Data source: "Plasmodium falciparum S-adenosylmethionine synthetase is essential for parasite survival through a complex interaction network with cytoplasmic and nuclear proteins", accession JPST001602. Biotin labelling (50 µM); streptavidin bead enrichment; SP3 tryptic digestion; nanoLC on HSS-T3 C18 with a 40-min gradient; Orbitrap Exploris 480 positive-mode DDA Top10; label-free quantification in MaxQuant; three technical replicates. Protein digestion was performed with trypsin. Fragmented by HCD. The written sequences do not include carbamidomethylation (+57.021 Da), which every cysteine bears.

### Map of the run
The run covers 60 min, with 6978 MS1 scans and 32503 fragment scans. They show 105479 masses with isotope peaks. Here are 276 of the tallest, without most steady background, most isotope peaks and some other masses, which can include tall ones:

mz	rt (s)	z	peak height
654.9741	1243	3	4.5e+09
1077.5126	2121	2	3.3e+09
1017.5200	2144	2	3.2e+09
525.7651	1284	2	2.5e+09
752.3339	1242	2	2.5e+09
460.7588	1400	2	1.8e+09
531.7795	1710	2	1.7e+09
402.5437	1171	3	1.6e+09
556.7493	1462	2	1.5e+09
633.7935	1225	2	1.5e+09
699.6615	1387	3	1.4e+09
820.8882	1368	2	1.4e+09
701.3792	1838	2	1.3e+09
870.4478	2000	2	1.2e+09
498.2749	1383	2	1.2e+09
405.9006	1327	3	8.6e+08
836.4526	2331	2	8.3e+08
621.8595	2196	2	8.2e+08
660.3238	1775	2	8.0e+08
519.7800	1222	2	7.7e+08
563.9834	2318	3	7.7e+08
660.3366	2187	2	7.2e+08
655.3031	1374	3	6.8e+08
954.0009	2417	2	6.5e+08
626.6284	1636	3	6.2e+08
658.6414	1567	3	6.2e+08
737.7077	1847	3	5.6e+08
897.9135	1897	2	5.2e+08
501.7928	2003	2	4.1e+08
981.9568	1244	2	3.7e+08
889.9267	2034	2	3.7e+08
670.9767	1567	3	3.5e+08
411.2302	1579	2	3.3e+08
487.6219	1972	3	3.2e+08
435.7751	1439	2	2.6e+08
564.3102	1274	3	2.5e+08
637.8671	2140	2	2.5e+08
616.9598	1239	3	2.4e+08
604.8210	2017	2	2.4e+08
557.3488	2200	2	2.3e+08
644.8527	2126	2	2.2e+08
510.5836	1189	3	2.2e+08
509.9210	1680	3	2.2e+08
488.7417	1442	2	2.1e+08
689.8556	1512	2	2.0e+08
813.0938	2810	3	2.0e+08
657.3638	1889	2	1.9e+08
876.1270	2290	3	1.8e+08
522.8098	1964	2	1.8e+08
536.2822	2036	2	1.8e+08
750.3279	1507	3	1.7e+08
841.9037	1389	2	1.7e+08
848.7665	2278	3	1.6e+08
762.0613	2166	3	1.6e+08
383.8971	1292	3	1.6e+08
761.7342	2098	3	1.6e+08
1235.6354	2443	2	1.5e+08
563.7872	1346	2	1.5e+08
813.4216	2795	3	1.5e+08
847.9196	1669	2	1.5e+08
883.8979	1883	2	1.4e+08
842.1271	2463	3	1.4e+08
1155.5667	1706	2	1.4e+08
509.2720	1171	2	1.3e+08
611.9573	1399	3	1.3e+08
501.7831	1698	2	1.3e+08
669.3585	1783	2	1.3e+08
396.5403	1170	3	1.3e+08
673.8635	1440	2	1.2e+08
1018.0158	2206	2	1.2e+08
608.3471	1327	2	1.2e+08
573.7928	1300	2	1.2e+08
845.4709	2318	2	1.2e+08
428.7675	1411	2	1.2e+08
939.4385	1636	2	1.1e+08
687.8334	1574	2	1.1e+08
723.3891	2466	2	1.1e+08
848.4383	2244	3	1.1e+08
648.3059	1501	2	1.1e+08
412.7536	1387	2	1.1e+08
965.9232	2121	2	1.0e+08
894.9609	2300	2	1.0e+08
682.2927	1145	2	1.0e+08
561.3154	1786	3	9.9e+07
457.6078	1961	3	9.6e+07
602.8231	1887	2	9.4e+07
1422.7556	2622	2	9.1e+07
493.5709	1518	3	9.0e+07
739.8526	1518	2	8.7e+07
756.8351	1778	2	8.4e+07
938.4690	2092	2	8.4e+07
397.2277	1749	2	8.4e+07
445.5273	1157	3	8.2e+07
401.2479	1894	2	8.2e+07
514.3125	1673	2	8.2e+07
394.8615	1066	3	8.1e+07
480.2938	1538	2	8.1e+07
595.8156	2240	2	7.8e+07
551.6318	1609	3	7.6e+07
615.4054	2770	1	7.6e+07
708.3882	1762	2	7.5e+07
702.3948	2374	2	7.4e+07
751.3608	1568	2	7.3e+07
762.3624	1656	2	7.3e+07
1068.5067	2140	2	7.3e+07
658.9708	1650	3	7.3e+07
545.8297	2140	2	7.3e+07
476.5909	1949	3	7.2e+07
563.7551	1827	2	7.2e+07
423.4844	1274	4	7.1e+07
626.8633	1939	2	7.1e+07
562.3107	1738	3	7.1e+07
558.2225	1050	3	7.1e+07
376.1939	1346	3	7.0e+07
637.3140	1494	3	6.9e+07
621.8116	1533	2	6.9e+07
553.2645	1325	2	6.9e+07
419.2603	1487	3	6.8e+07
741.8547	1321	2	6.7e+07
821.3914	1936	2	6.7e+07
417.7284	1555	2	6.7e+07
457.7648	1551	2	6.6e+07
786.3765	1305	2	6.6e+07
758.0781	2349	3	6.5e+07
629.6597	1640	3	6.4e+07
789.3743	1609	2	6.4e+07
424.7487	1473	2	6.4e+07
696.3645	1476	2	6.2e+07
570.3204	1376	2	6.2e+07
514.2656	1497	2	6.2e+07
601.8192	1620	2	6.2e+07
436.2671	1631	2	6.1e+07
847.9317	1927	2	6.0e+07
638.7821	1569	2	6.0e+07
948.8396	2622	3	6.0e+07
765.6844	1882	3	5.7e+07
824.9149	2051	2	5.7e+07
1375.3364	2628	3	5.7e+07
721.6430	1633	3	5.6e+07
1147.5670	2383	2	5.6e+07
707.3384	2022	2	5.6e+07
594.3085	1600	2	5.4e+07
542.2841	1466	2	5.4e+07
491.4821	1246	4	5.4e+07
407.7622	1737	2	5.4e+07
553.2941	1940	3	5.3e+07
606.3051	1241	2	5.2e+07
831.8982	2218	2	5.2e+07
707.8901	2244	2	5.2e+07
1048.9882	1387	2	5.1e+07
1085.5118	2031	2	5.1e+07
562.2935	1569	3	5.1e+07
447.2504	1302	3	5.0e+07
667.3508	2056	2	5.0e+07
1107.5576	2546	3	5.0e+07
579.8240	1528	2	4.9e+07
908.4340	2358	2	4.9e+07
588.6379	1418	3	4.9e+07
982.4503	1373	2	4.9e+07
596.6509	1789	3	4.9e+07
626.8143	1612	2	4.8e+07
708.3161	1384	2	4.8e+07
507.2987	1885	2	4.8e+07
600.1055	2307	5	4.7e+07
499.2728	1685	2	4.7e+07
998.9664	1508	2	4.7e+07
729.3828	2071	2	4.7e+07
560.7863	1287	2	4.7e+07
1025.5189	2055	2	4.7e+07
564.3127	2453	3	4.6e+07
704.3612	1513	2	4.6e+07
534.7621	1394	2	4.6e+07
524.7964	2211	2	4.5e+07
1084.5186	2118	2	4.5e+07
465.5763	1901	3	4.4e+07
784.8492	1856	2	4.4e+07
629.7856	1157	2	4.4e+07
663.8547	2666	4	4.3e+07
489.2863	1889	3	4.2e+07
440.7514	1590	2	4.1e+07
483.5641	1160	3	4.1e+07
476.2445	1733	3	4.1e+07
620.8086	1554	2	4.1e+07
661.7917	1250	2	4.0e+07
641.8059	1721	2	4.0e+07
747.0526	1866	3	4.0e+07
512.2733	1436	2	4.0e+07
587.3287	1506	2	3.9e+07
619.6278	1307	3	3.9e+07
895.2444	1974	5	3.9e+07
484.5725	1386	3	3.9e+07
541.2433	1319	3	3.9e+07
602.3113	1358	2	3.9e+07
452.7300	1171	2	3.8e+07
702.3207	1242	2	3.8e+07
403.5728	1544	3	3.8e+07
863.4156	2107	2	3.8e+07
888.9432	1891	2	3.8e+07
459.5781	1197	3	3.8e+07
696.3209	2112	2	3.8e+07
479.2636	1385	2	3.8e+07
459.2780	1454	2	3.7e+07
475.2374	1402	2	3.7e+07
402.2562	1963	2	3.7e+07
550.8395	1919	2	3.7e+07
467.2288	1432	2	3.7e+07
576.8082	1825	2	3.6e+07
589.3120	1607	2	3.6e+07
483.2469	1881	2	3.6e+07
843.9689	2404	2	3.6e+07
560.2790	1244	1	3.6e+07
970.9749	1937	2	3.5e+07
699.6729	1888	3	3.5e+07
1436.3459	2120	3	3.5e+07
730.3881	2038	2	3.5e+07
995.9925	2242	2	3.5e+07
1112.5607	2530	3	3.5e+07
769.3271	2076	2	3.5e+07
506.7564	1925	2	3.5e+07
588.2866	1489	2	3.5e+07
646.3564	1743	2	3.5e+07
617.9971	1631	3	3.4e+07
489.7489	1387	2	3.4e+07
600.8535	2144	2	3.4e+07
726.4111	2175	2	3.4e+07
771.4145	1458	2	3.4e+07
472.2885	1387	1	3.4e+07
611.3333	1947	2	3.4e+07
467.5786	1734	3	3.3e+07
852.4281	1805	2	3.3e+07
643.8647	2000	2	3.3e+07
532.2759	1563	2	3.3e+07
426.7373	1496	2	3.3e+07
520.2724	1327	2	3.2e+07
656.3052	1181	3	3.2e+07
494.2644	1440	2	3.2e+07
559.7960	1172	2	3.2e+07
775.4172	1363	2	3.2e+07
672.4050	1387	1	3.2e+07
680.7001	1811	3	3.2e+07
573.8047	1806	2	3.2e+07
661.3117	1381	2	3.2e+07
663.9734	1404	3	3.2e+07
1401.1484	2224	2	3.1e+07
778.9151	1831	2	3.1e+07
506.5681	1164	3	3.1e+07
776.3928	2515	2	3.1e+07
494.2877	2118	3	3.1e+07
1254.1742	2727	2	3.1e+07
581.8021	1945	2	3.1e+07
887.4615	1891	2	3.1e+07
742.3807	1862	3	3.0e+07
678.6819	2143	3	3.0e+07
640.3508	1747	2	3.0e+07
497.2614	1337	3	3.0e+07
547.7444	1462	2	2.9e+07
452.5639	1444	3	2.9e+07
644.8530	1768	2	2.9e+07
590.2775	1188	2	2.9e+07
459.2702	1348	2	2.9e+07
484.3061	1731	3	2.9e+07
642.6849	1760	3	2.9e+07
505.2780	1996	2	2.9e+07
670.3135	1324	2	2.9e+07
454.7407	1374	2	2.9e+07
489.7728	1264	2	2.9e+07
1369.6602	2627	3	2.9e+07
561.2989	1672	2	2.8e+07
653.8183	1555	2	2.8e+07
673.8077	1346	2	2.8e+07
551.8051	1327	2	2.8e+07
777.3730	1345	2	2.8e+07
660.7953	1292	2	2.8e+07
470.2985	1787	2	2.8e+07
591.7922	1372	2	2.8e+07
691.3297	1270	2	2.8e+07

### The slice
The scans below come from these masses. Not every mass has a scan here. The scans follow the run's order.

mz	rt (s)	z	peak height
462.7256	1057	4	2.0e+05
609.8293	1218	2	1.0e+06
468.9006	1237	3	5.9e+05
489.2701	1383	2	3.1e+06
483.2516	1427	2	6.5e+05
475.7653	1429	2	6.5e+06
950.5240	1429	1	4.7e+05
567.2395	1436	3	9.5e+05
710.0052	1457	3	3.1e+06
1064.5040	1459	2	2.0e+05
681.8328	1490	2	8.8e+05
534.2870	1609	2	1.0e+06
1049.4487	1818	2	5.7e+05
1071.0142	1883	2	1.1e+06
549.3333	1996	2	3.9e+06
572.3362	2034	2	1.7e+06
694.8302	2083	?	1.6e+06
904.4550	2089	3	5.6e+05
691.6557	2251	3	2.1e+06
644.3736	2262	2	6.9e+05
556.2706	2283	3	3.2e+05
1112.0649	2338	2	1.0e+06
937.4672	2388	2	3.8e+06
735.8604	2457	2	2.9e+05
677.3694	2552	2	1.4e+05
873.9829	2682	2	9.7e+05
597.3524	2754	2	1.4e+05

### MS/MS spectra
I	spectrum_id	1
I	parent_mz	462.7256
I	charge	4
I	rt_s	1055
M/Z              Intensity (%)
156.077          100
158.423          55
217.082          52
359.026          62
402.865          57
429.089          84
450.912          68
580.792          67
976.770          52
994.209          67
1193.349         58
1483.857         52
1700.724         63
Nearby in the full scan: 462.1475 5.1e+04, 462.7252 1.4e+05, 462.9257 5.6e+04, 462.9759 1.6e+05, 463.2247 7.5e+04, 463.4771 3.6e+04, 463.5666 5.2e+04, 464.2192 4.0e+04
Rank 1: TDQTELNDKNYIEHK
Estimated confidence: tentative, 60%
Peak annotations:
580.792,y9++
217.082,b2

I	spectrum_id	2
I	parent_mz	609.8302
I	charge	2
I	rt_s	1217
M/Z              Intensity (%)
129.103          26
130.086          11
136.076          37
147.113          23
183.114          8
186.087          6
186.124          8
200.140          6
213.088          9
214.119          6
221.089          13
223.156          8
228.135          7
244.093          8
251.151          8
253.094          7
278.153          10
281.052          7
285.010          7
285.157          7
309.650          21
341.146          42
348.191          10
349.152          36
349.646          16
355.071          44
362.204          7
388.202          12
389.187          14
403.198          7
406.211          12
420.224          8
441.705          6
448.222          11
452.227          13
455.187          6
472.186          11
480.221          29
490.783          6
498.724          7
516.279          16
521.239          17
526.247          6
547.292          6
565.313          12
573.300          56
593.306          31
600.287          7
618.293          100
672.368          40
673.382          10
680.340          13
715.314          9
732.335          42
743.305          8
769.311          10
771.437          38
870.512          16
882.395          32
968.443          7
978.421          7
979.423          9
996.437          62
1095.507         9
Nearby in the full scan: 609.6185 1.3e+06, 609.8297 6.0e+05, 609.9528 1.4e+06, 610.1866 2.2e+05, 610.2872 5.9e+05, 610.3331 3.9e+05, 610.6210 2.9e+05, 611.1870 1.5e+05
Rank 1: YGQVVVGPAGSGK
Estimated confidence: confident, 99%
Peak annotations:
147.113,y1
348.191,y4
516.279,y6
573.300,y7
672.368,y8
771.437,y9
870.512,y10
349.152,b3
448.222,b4
547.292,b5
129.103,y1-H2O
130.086,y1-NH3
186.124,y2-H2O
490.783,y11-H2O++
420.224,a4
285.157,GQV internal
136.076,imm Y
Further peaks fit a co-eluting peptide: LNDHISSDNVNPDQMK, charge 3, m/z 609.62; its peaks: b2 228.135, y2 278.153, y3 406.211, b4 480.221, y4 521.239, b5 593.306, y5 618.293, b6 680.340, y6 732.335, b8 882.395, b9 996.437, b10 1095.507

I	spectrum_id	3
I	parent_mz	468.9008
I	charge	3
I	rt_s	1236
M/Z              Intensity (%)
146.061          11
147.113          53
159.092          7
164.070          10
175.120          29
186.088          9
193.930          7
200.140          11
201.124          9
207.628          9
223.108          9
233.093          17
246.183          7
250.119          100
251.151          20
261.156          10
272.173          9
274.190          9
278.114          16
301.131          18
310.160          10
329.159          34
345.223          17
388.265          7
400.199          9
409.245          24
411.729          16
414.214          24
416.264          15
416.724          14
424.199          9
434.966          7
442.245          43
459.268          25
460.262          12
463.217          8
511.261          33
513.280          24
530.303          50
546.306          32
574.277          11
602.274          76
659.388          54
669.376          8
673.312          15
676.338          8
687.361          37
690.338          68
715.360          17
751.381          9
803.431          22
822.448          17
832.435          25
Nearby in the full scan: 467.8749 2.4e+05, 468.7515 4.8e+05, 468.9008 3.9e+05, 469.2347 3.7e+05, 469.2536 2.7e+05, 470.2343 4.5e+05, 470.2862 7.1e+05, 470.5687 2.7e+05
Rank 1: RGDICICNAAVR
Estimated confidence: confident, 99%
Peak annotations:
175.120,y1
274.190,y2
345.223,y3
416.264,y4
530.303,y5
690.338,y6
803.431,y7
329.159,b3
442.245,b4
602.274,b5
715.360,b6
513.280,y5-NH3
673.312,y6-NH3
574.277,a5
687.361,a6

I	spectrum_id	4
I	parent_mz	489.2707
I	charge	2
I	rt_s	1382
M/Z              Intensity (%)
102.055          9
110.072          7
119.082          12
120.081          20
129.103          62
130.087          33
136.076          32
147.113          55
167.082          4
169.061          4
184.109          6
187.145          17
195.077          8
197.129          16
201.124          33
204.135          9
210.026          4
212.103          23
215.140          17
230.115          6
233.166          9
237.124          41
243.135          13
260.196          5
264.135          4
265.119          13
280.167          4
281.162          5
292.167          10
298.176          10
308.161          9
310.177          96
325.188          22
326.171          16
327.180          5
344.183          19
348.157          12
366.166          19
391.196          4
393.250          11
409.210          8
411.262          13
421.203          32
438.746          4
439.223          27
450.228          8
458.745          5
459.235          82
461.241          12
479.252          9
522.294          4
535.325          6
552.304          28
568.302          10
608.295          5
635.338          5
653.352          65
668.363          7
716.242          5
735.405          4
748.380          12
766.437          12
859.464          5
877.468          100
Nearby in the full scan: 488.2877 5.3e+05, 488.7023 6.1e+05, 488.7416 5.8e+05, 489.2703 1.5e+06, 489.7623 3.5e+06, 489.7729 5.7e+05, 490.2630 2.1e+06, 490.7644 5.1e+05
Rank 1: QTLVPEYK
Estimated confidence: confident, 99%
Peak annotations:
147.113,y1
310.177,y2
439.223,y3
635.338,y5
230.115,b2
668.363,b6
129.103,y1-H2O
130.087,y1-NH3
292.167,y2-H2O
421.203,y3-H2O
212.103,b2-H2O
325.188,b3-H2O
326.171,b3-NH3
522.294,b5-NH3
411.262,TLVP internal
102.055,imm E
136.076,imm Y

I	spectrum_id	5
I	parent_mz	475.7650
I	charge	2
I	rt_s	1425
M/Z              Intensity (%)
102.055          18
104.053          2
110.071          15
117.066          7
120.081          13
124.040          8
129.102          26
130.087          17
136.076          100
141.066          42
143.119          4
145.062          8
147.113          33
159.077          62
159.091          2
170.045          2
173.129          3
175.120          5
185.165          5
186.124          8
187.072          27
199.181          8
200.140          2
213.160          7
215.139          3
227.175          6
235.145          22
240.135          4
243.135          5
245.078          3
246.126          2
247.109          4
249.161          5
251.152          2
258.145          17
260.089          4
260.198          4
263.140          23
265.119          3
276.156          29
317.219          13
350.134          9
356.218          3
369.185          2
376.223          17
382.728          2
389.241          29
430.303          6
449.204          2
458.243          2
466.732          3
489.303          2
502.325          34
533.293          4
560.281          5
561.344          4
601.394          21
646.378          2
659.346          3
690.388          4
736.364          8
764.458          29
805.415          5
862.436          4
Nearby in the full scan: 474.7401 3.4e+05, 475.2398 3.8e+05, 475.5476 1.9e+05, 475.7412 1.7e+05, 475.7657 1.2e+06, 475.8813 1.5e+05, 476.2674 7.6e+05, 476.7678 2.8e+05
Rank 1: GEYVIIEK
Estimated confidence: confident, 99%
Peak annotations:
147.113,y1
276.156,y2
389.241,y3
502.325,y4
601.394,y5
764.458,y6
382.728,y6++
187.072,b2
350.134,b3
449.204,b4
129.102,y1-H2O
130.087,y1-NH3
258.145,y2-H2O
159.077,a2
185.165,VI-CO internal
199.181,II-CO internal
213.160,VI internal
215.139,IE-CO internal
227.175,II internal
235.145,YV-CO internal
243.135,IE internal
263.140,YV internal
356.218,IIE internal
376.223,YVI internal
102.055,imm E
136.076,imm Y
Further peaks fit a co-eluting peptide: SGDEMIGLK, charge 2, m/z 475.24; its peaks: b2 145.062, b3 260.089, y2 260.198, y3 317.219, y4 430.303, y5 561.344, y6 690.388, y7 805.415, y8 862.436

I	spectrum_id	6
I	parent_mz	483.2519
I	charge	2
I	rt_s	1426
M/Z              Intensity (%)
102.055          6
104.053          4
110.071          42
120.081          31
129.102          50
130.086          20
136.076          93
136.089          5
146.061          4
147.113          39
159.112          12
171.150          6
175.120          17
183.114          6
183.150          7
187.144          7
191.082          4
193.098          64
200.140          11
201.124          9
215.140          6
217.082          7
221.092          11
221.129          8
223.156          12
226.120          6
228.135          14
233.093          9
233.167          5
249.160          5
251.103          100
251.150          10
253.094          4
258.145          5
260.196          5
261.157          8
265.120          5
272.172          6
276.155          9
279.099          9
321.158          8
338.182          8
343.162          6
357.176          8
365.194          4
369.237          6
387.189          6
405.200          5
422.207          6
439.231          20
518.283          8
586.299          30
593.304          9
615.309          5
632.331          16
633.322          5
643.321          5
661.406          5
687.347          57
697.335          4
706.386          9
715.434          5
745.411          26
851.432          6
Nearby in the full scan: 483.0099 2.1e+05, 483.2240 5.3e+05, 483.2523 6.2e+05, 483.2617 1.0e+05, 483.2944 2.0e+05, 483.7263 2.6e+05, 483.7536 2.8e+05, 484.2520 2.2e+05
Rank 1: GYLNLEEK
Estimated confidence: confident, 99%
Peak annotations:
147.113,y1
276.155,y2
405.200,y3
518.283,y4
632.331,y5
745.411,y6
221.092,b2
129.102,y1-H2O
130.086,y1-NH3
258.145,y2-H2O
387.189,y3-H2O
193.098,a2
357.176,NLE internal
102.055,imm E
136.076,imm Y

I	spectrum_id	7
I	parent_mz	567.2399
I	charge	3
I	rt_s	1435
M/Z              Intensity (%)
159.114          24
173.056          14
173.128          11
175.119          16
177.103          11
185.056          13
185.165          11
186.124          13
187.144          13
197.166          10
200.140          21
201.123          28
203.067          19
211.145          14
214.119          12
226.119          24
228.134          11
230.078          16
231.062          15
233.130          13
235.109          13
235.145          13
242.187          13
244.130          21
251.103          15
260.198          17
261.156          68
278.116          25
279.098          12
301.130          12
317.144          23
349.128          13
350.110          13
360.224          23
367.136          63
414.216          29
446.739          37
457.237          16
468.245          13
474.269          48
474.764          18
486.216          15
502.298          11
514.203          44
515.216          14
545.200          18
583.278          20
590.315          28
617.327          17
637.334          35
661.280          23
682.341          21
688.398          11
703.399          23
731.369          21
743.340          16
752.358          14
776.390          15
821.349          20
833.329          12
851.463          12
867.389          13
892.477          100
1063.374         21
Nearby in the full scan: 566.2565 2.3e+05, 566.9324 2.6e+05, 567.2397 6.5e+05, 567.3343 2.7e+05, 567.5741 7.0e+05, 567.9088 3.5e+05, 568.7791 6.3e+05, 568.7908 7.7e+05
Rank 1: DNHFFGDDDYNVNK
Estimated confidence: confident, 99%
Peak annotations:
261.156,y2
360.224,y3
474.269,y4
637.334,y5
752.358,y6
867.389,y7
230.078,b2
367.136,b3
514.203,b4
661.280,b5
833.329,b7
1063.374,b9
244.130,y2-NH3
457.237,y4-NH3
349.128,b3-H2O
350.110,b3-NH3
Further peaks fit a co-eluting peptide: YIHYEDFNDNQIK, charge 3, m/z 566.93; its peaks: y2 260.198, b3 414.216, y4 502.298, y5 617.327, y6 731.369, b6 821.349

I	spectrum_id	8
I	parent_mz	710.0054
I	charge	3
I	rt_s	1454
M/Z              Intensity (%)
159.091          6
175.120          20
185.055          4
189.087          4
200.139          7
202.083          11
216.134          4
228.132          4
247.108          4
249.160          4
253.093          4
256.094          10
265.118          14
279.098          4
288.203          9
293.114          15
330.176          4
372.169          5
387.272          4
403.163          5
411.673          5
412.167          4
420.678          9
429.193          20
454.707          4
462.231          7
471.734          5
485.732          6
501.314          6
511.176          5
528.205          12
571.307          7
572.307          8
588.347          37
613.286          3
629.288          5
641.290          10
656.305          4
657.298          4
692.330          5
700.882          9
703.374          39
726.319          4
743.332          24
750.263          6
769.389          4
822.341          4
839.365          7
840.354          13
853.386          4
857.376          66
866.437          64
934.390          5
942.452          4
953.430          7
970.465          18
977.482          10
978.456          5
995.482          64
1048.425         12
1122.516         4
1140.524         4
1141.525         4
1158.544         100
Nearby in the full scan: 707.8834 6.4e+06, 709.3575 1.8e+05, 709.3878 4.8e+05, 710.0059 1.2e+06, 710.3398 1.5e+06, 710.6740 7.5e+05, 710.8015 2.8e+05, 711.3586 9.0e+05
Rank 1: NSKPDSNNIYEYDSNVIR
Estimated confidence: confident, 99%
Peak annotations:
175.120,y1
288.203,y2
387.272,y3
501.314,y4
588.347,y5
703.374,y6
866.437,y7
995.482,y8
1158.544,y9
202.083,b2
330.176,b3
629.288,b6
743.332,b7
372.169,b7++
857.376,b8
429.193,b8++
970.465,b9
485.732,b9++
978.456,y8-NH3
1140.524,y9-H2O
1141.525,y9-NH3
185.055,b2-NH3
839.365,b8-H2O
840.354,b8-NH3
420.678,b8-NH3++
953.430,b9-NH3
200.139,NI-CO internal
216.134,SK internal
228.132,NI internal
265.118,YE-CO internal
279.098,YD internal
293.114,YE internal
528.205,PDSNN internal
641.290,PDSNNI internal

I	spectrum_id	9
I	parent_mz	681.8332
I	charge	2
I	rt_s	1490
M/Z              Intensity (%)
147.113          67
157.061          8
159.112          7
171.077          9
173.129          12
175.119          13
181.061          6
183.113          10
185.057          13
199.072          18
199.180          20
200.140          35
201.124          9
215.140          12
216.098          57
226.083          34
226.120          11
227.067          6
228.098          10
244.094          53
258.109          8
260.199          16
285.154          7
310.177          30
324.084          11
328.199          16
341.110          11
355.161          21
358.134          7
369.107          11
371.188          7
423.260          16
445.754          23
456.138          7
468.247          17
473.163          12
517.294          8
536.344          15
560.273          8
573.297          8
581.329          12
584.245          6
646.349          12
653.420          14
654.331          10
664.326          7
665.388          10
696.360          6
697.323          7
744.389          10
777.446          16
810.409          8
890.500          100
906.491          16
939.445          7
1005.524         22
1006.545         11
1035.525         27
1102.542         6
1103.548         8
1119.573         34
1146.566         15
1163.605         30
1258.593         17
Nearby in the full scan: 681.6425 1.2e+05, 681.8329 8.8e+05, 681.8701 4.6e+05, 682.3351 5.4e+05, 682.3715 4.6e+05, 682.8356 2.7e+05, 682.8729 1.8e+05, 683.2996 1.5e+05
Rank 1: NENDPQELLYK
Estimated confidence: confident, 99%
Peak annotations:
147.113,y1
310.177,y2
423.260,y3
536.344,y4
665.388,y5
890.500,y7
445.754,y7++
1005.524,y8
1119.573,y9
244.094,b2
358.134,b3
473.163,b4
1102.542,y9-NH3
226.083,b2-H2O
227.067,b2-NH3
341.110,b3-NH3
456.138,b4-NH3
216.098,a2
226.120,PQ internal
258.109,QE internal
355.161,PQE internal
468.247,PQEL internal
581.329,PQELL internal
744.389,PQELLY internal
1103.548,y9-NH3 isotope

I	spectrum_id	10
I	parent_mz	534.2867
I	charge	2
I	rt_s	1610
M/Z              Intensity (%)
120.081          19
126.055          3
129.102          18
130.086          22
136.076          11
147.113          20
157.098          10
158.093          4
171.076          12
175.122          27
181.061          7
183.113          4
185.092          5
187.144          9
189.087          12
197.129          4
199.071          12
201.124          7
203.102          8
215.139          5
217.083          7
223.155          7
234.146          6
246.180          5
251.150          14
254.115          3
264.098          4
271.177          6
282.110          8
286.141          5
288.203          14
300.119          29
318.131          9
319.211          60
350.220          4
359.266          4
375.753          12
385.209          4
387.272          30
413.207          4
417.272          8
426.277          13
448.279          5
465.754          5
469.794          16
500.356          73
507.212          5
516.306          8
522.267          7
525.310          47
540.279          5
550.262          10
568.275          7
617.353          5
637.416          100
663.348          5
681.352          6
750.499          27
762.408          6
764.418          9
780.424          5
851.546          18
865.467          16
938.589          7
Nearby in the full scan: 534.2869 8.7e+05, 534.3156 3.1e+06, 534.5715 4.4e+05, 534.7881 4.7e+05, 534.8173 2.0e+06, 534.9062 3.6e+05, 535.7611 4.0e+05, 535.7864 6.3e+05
Rank 1: TTTFEEIVK
Estimated confidence: fairly confident, 90%
Peak annotations:
147.113,y1
246.180,y2
359.266,y3
617.353,y5
764.418,y6
865.467,y7
203.102,b2
129.102,y1-H2O
130.086,y1-NH3
185.092,b2-H2O
286.141,b3-H2O
120.081,imm F

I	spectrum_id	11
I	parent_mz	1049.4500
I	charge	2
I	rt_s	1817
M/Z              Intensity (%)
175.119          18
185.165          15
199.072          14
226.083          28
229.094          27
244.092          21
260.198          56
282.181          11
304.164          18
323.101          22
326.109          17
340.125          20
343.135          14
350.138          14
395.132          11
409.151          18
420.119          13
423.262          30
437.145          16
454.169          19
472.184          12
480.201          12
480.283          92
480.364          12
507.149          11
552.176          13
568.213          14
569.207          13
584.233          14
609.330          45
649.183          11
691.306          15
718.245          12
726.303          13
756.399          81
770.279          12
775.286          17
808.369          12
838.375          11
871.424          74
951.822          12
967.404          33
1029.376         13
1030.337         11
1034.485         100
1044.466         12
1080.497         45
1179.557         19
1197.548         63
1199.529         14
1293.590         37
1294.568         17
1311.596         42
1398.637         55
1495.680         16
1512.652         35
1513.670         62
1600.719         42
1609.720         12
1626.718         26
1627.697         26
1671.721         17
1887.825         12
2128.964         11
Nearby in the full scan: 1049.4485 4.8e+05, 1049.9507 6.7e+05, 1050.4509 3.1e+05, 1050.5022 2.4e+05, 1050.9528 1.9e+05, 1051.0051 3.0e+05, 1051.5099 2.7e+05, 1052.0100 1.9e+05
Rank 1: ENNNNNSNYYDFEGYIK
Estimated confidence: confident, 99%
Peak annotations:
260.198,y2
423.262,y3
480.283,y4
609.330,y5
756.399,y6
871.424,y7
1034.485,y8
1197.548,y9
1311.596,y10
1398.637,y11
1512.652,y12
1626.718,y13
244.092,b2
472.184,b4
1179.557,y9-H2O
1293.590,y10-H2O
1294.568,y10-NH3
691.306,y11-NH3++
226.083,b2-H2O
340.125,b3-H2O
454.169,b4-H2O
568.213,b5-H2O
770.279,b7-NH3
229.094,NN internal
350.138,EGY internal

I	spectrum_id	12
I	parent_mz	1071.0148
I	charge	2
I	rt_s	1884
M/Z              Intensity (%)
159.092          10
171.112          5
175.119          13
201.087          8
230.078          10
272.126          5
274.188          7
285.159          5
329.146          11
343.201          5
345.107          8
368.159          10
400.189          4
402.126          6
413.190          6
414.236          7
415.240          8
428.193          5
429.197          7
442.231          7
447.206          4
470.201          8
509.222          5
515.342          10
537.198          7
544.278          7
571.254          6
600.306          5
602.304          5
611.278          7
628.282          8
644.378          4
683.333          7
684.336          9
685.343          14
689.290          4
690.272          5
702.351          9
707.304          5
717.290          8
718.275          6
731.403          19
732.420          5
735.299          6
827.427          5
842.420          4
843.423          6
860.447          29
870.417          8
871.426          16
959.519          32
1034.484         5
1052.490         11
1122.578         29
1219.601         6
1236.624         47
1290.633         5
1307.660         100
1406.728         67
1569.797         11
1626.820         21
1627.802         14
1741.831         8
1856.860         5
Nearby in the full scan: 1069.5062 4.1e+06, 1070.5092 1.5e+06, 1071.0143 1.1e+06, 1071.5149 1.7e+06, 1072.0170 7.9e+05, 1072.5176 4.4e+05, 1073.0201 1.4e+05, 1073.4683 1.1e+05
Rank 1: GINDDGYVANYVESEQIVR
Estimated confidence: confident, 99%
Peak annotations:
175.119,y1
274.188,y2
644.378,y5
731.403,y6
860.447,y7
959.519,y8
1122.578,y9
1236.624,y10
1307.660,y11
1406.728,y12
1569.797,y13
1626.820,y14
1741.831,y15
871.426,y15++
1856.860,y16
171.112,b2
285.159,b3
400.189,b4
735.299,b7
843.423,y7-NH3
1219.601,y10-NH3
1290.633,y11-NH3
717.290,b7-H2O
718.275,b7-NH3
707.304,a7
230.078,ND internal
345.107,NDD internal
402.126,NDDG internal

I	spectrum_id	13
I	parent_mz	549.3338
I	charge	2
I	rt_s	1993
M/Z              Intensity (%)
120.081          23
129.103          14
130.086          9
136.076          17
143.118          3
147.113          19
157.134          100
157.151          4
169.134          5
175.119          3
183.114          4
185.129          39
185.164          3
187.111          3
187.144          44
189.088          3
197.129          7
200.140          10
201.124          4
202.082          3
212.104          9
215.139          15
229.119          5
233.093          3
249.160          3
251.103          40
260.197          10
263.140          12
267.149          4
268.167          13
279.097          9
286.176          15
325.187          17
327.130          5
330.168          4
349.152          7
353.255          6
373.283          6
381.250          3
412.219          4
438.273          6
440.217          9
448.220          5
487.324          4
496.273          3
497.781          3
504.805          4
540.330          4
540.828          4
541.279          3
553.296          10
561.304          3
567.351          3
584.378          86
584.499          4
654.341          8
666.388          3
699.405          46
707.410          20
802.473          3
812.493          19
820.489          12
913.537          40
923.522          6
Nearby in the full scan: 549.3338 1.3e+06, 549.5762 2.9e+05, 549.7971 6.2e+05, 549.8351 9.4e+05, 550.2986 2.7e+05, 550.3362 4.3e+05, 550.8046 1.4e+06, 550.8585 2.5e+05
Rank 1: ALTIDPNLLK
Estimated confidence: confident, 99%
Peak annotations:
147.113,y1
260.197,y2
373.283,y3
487.324,y4
584.378,y5
699.405,y6
812.493,y7
913.537,y8
185.129,b2
286.176,b3
129.103,y1-H2O
130.086,y1-NH3
567.351,y5-NH3
504.805,y9-H2O++
268.167,b3-H2O
381.250,b4-H2O
496.273,b5-H2O
157.134,a2
540.330,precursor-H2O++
187.144,LT-CO internal
197.129,LT-H2O internal
201.124,ID-CO internal
212.104,PN internal
215.139,LT internal
229.119,ID internal
325.187,PNL internal
327.130,DPN internal
330.168,TID internal
438.273,PNLL internal
440.217,IDPN internal
540.828,precursor-H2O++ isotope

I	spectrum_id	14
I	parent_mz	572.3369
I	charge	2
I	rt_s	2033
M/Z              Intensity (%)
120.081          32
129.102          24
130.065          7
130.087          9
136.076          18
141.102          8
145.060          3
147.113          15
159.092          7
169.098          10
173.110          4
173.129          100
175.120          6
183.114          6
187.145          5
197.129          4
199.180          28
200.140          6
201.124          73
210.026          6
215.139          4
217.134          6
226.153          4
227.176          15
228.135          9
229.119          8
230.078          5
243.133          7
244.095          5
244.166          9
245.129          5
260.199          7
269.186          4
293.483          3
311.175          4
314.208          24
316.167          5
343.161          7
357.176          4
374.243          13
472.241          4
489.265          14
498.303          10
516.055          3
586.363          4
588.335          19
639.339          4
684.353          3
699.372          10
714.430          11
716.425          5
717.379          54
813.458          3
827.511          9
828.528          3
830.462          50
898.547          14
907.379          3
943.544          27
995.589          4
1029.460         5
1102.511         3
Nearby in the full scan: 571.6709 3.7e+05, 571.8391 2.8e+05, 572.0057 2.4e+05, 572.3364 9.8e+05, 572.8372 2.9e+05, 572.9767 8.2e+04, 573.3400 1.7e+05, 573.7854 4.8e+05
Rank 1: SLLLEVDNLK
Estimated confidence: confident, 99%
Peak annotations:
147.113,y1
260.199,y2
374.243,y3
489.265,y4
588.335,y5
717.379,y6
830.462,y7
943.544,y8
201.124,b2
314.208,b3
129.102,y1-H2O
130.087,y1-NH3
472.241,y4-NH3
699.372,y6-H2O
183.114,b2-H2O
173.129,a2
199.180,LL-CO internal
200.140,NL-CO internal
215.139,LE-CO internal
227.176,LL internal
228.135,NL internal
229.119,EV internal
230.078,DN internal
243.133,LE internal
343.161,DNL internal

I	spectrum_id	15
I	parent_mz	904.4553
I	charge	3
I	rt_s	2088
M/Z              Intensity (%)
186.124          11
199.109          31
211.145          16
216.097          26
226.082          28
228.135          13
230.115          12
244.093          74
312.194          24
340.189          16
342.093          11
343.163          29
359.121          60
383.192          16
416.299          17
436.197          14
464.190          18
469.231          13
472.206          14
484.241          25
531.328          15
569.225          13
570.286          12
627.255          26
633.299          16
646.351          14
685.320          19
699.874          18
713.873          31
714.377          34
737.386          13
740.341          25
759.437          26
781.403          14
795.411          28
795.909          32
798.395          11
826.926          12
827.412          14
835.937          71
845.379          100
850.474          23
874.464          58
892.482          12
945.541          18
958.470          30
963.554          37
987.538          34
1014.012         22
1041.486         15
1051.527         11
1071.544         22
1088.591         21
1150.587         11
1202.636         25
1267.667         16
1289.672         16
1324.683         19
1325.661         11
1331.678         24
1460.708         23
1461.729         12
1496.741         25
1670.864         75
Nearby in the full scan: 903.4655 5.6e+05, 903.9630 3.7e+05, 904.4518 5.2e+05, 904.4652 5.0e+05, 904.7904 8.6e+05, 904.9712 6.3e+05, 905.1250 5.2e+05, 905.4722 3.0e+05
Rank 1: NEDLNVENLPLEENTIDIDDIKR
Estimated confidence: confident, 99%
Peak annotations:
416.299,y3
531.328,y4
646.351,y5
759.437,y6
874.464,y7
987.538,y8
1088.591,y9
1202.636,y10
1331.678,y11
1460.708,y12
1670.864,y14
835.937,y14++
892.482,y15++
1014.012,y17++
244.093,b2
359.121,b3
472.206,b4
685.320,b6
1041.486,b9
826.926,y14-H2O++
827.412,y14-NH3++
226.082,b2-H2O
342.093,b3-NH3
569.225,b5-NH3
216.097,a2
211.145,LP internal
228.135,LN internal
340.189,PLE internal
343.163,DLN internal
469.231,PLEE internal

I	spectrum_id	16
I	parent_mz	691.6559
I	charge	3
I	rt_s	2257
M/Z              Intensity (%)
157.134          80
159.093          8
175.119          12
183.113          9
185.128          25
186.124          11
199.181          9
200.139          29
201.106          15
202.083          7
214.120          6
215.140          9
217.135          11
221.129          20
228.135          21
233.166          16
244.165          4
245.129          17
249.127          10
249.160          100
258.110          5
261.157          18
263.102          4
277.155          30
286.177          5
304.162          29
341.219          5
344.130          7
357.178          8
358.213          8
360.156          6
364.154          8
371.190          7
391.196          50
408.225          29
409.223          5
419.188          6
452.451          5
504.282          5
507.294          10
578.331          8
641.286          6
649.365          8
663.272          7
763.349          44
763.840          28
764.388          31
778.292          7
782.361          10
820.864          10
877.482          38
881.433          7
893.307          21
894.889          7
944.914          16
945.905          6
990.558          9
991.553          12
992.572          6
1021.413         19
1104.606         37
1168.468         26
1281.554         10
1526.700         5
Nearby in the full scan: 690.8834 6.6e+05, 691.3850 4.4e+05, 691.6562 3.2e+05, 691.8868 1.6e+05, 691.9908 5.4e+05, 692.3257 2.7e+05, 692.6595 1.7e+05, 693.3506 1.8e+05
Rank 1: AITFDPFLFKDDEDDER
Estimated confidence: confident, 99%
Peak annotations:
175.119,y1
304.162,y2
419.188,y3
778.292,y6
893.307,y7
1021.413,y8
1168.468,y9
1281.554,y10
641.286,y10++
763.349,y12++
820.864,y13++
944.914,y15++
185.128,b2
286.177,b3
157.134,a2
358.213,PFL internal
360.156,FDP internal
364.154,TFD internal
391.196,FKD internal
504.282,LFKD internal

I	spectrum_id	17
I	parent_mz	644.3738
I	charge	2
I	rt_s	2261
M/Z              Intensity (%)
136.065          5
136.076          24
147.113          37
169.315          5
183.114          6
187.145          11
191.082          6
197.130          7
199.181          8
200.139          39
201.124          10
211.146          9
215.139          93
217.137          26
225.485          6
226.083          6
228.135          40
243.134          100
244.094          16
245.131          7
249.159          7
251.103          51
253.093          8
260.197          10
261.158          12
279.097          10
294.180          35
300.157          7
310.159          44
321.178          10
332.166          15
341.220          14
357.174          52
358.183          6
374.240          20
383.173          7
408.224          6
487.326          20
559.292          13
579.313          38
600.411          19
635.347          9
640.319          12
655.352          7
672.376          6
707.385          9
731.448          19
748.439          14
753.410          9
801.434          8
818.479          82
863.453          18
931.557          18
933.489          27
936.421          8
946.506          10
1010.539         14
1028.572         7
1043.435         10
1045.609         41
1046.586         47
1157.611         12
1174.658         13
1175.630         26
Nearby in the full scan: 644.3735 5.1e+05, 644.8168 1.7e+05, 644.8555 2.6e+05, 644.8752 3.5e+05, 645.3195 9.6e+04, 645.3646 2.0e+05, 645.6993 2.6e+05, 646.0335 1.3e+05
Rank 1: IENISMLINLK
Estimated confidence: confident, 99%
Peak annotations:
147.113,y1
260.197,y2
374.240,y3
487.326,y4
600.411,y5
731.448,y6
818.479,y7
931.557,y8
1045.609,y9
1174.658,y10
243.134,b2
357.174,b3
1028.572,y9-NH3
1157.611,y10-NH3
579.313,y10-NH3++
1010.539,b9-H2O
215.139,a2
183.114,IS-H2O internal
200.139,NI-CO internal
201.124,IS internal
217.137,ML-CO internal
226.083,EN-H2O internal
228.135,NI internal
244.094,EN internal
245.131,ML internal
332.166,ISM internal
341.220,LIN internal

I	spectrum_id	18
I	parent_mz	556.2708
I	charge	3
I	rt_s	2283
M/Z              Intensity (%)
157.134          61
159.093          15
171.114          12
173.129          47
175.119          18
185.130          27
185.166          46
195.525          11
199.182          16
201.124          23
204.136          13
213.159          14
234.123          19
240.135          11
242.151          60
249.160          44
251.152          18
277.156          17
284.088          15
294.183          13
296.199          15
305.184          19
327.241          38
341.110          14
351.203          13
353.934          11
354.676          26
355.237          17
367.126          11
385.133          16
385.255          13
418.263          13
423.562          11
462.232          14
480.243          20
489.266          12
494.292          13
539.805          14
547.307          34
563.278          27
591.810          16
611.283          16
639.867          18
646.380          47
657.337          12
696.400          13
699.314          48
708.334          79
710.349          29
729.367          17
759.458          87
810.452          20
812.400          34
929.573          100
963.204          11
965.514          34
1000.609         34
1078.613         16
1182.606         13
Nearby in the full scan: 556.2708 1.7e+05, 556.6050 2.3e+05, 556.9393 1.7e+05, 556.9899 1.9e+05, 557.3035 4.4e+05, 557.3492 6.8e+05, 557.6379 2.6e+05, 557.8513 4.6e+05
Rank 1: IHEGFDIFPMEGFK
Estimated confidence: confident, 99%
Peak annotations:
294.183,y2
351.203,y3
480.243,y4
611.283,y5
708.334,y6
354.676,y6++
251.152,b2
699.314,b6
812.400,b7
277.156,y2-NH3
462.232,y4-H2O

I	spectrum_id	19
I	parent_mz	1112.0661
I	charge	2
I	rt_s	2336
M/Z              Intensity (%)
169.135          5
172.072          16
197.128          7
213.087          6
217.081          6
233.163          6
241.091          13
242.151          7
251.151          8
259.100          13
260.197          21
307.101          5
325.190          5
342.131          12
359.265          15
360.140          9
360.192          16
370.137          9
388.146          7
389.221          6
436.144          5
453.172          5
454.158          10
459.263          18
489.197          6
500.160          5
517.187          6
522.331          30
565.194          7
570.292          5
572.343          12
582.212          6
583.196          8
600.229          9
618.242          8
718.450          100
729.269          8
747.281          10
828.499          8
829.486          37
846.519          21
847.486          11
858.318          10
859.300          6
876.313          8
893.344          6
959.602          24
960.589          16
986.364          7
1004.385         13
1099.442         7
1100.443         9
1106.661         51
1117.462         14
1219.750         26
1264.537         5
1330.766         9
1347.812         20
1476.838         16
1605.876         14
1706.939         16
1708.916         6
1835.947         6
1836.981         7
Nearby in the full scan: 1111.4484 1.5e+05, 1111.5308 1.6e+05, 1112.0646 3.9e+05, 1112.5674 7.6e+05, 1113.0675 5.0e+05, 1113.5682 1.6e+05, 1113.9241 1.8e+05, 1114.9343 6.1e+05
Rank 1: NGSEETEEQLFIQPVYVLK
Estimated confidence: confident, 99%
Peak annotations:
260.197,y2
359.265,y3
522.331,y4
718.450,y6
846.519,y7
959.602,y8
1106.661,y9
1219.750,y10
1347.812,y11
1476.838,y12
1605.876,y13
1706.939,y14
1835.947,y15
172.072,b2
259.100,b3
388.146,b4
517.187,b5
618.242,b6
747.281,b7
876.313,b8
1004.385,b9
1117.462,b10
1264.537,b11
829.486,y7-NH3
1330.766,y11-NH3
241.091,b3-H2O
370.137,b4-H2O
500.160,b5-NH3
600.229,b6-H2O
729.269,b7-H2O
858.318,b8-H2O
859.300,b8-NH3
986.364,b9-H2O
1099.442,b10-H2O
1100.443,b10-NH3
489.197,a5
169.135,PV-CO internal
197.128,PV internal
217.081,SE internal
242.151,QL internal
342.131,EET-H2O internal
360.140,EET internal
360.192,PVY internal
389.221,QLF internal
459.263,PVYV internal
572.343,PVYVL internal

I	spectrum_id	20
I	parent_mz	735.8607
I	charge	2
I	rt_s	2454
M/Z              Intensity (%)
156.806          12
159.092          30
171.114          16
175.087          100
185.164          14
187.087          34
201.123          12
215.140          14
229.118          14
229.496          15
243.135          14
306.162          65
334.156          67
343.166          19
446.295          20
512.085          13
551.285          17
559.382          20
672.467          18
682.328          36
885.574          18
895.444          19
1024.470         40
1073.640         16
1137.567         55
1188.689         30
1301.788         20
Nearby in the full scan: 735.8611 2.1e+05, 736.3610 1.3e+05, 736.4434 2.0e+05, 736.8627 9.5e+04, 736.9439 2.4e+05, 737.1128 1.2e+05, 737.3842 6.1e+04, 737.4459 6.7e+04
Rank 1: FWLENVMQFEK
Estimated confidence: confident, 99%
Peak annotations:
551.285,y4
682.328,y5
895.444,y7
1024.470,y8
1137.567,y9
334.156,b2
306.162,a2
215.140,LE-CO internal
243.135,LE internal
343.166,ENV internal
159.092,imm W

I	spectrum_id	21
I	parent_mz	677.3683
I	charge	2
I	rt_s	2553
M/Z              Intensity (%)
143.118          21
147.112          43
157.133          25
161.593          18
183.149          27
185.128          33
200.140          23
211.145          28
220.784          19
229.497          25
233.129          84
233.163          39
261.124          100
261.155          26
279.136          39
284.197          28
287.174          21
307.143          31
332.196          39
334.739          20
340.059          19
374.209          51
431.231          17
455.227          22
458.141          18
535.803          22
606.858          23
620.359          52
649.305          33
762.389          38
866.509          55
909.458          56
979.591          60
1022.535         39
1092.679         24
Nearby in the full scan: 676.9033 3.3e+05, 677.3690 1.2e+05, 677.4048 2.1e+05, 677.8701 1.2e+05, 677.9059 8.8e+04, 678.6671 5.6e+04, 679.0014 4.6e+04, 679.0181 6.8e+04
Rank 1: LAFLFLNDICK
Estimated confidence: confident, 99%
Peak annotations:
147.112,y1
307.143,y2
649.305,y5
762.389,y6
909.458,y7
455.227,y7++
1022.535,y8
185.128,b2
332.196,b3
157.133,a2

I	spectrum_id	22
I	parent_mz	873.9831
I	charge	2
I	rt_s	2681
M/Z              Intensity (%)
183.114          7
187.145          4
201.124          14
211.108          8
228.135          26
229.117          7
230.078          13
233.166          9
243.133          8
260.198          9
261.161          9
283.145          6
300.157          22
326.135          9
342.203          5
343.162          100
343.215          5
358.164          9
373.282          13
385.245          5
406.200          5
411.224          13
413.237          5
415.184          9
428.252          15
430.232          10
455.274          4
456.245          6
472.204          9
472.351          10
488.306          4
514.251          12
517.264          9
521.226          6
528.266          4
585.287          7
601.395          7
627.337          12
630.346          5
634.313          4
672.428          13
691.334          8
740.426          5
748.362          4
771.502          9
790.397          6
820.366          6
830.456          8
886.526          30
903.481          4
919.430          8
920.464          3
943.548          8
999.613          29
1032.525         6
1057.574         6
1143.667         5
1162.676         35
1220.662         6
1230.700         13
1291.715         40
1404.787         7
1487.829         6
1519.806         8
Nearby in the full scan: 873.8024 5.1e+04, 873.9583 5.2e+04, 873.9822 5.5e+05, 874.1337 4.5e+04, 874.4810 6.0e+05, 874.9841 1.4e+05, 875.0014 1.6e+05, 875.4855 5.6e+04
Rank 1: LNDIEYIDVAEVILK
Estimated confidence: confident, 99%
Peak annotations:
260.198,y2
373.282,y3
472.351,y4
601.395,y5
672.428,y6
771.502,y7
886.526,y8
999.613,y9
1162.676,y10
1291.715,y11
1404.787,y12
1519.806,y13
228.135,b2
343.162,b3
456.245,b4
585.287,b5
748.362,b6
211.108,b2-NH3
326.135,b3-NH3
428.252,a4
201.124,DI-CO internal
229.117,DI internal
230.078,ND internal
243.133,IE internal
300.157,VAE internal
342.203,EVI internal
358.164,DIE internal
406.200,IEY internal
413.237,AEVI internal
415.184,DVAE internal
472.204,NDIE internal
521.226,DIEY internal

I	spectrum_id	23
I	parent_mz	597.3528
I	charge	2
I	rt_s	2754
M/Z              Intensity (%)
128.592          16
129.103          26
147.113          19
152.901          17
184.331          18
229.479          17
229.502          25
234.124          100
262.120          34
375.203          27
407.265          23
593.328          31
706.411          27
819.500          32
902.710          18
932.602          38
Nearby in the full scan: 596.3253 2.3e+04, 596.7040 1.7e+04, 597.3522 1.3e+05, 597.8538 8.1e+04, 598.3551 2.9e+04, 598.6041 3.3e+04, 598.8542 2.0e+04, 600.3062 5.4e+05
Rank 1: NFIIIADLFK
Estimated confidence: confident, 99%
Peak annotations:
147.113,y1
407.265,y3
593.328,y5
706.411,y6
819.500,y7
262.120,b2
375.203,b3
129.103,y1-H2O
234.124,a2

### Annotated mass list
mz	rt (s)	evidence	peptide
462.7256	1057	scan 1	TDQTELNDKNYIEHK (uncertain)
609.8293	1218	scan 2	YGQVVVGPAGSGK
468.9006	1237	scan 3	RGDICICNAAVR
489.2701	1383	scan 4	QTLVPEYK
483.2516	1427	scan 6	GYLNLEEK
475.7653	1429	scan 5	GEYVIIEK
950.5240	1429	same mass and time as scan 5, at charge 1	GEYVIIEK
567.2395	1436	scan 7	DNHFFGDDDYNVNK
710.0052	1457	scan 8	NSKPDSNNIYEYDSNVIR
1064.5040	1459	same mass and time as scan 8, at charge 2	NSKPDSNNIYEYDSNVIR
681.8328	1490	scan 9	NENDPQELLYK
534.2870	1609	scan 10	TTTFEEIVK
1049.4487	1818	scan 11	ENNNNNSNYYDFEGYIK
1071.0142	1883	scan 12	GINDDGYVANYVESEQIVR
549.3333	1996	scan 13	ALTIDPNLLK
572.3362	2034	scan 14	SLLLEVDNLK
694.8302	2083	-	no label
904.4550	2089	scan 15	NEDLNVENLPLEENTIDIDDIKR
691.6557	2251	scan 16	AITFDPFLFKDDEDDER
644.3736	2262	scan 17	IENISMLINLK
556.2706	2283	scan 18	IHEGFDIFPMEGFK
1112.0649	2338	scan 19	NGSEETEEQLFIQPVYVLK
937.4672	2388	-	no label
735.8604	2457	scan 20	FWLENVMQFEK
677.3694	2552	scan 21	LAFLFLNDICK
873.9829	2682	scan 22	LNDIEYIDVAEVILK
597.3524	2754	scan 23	NFIIIADLFK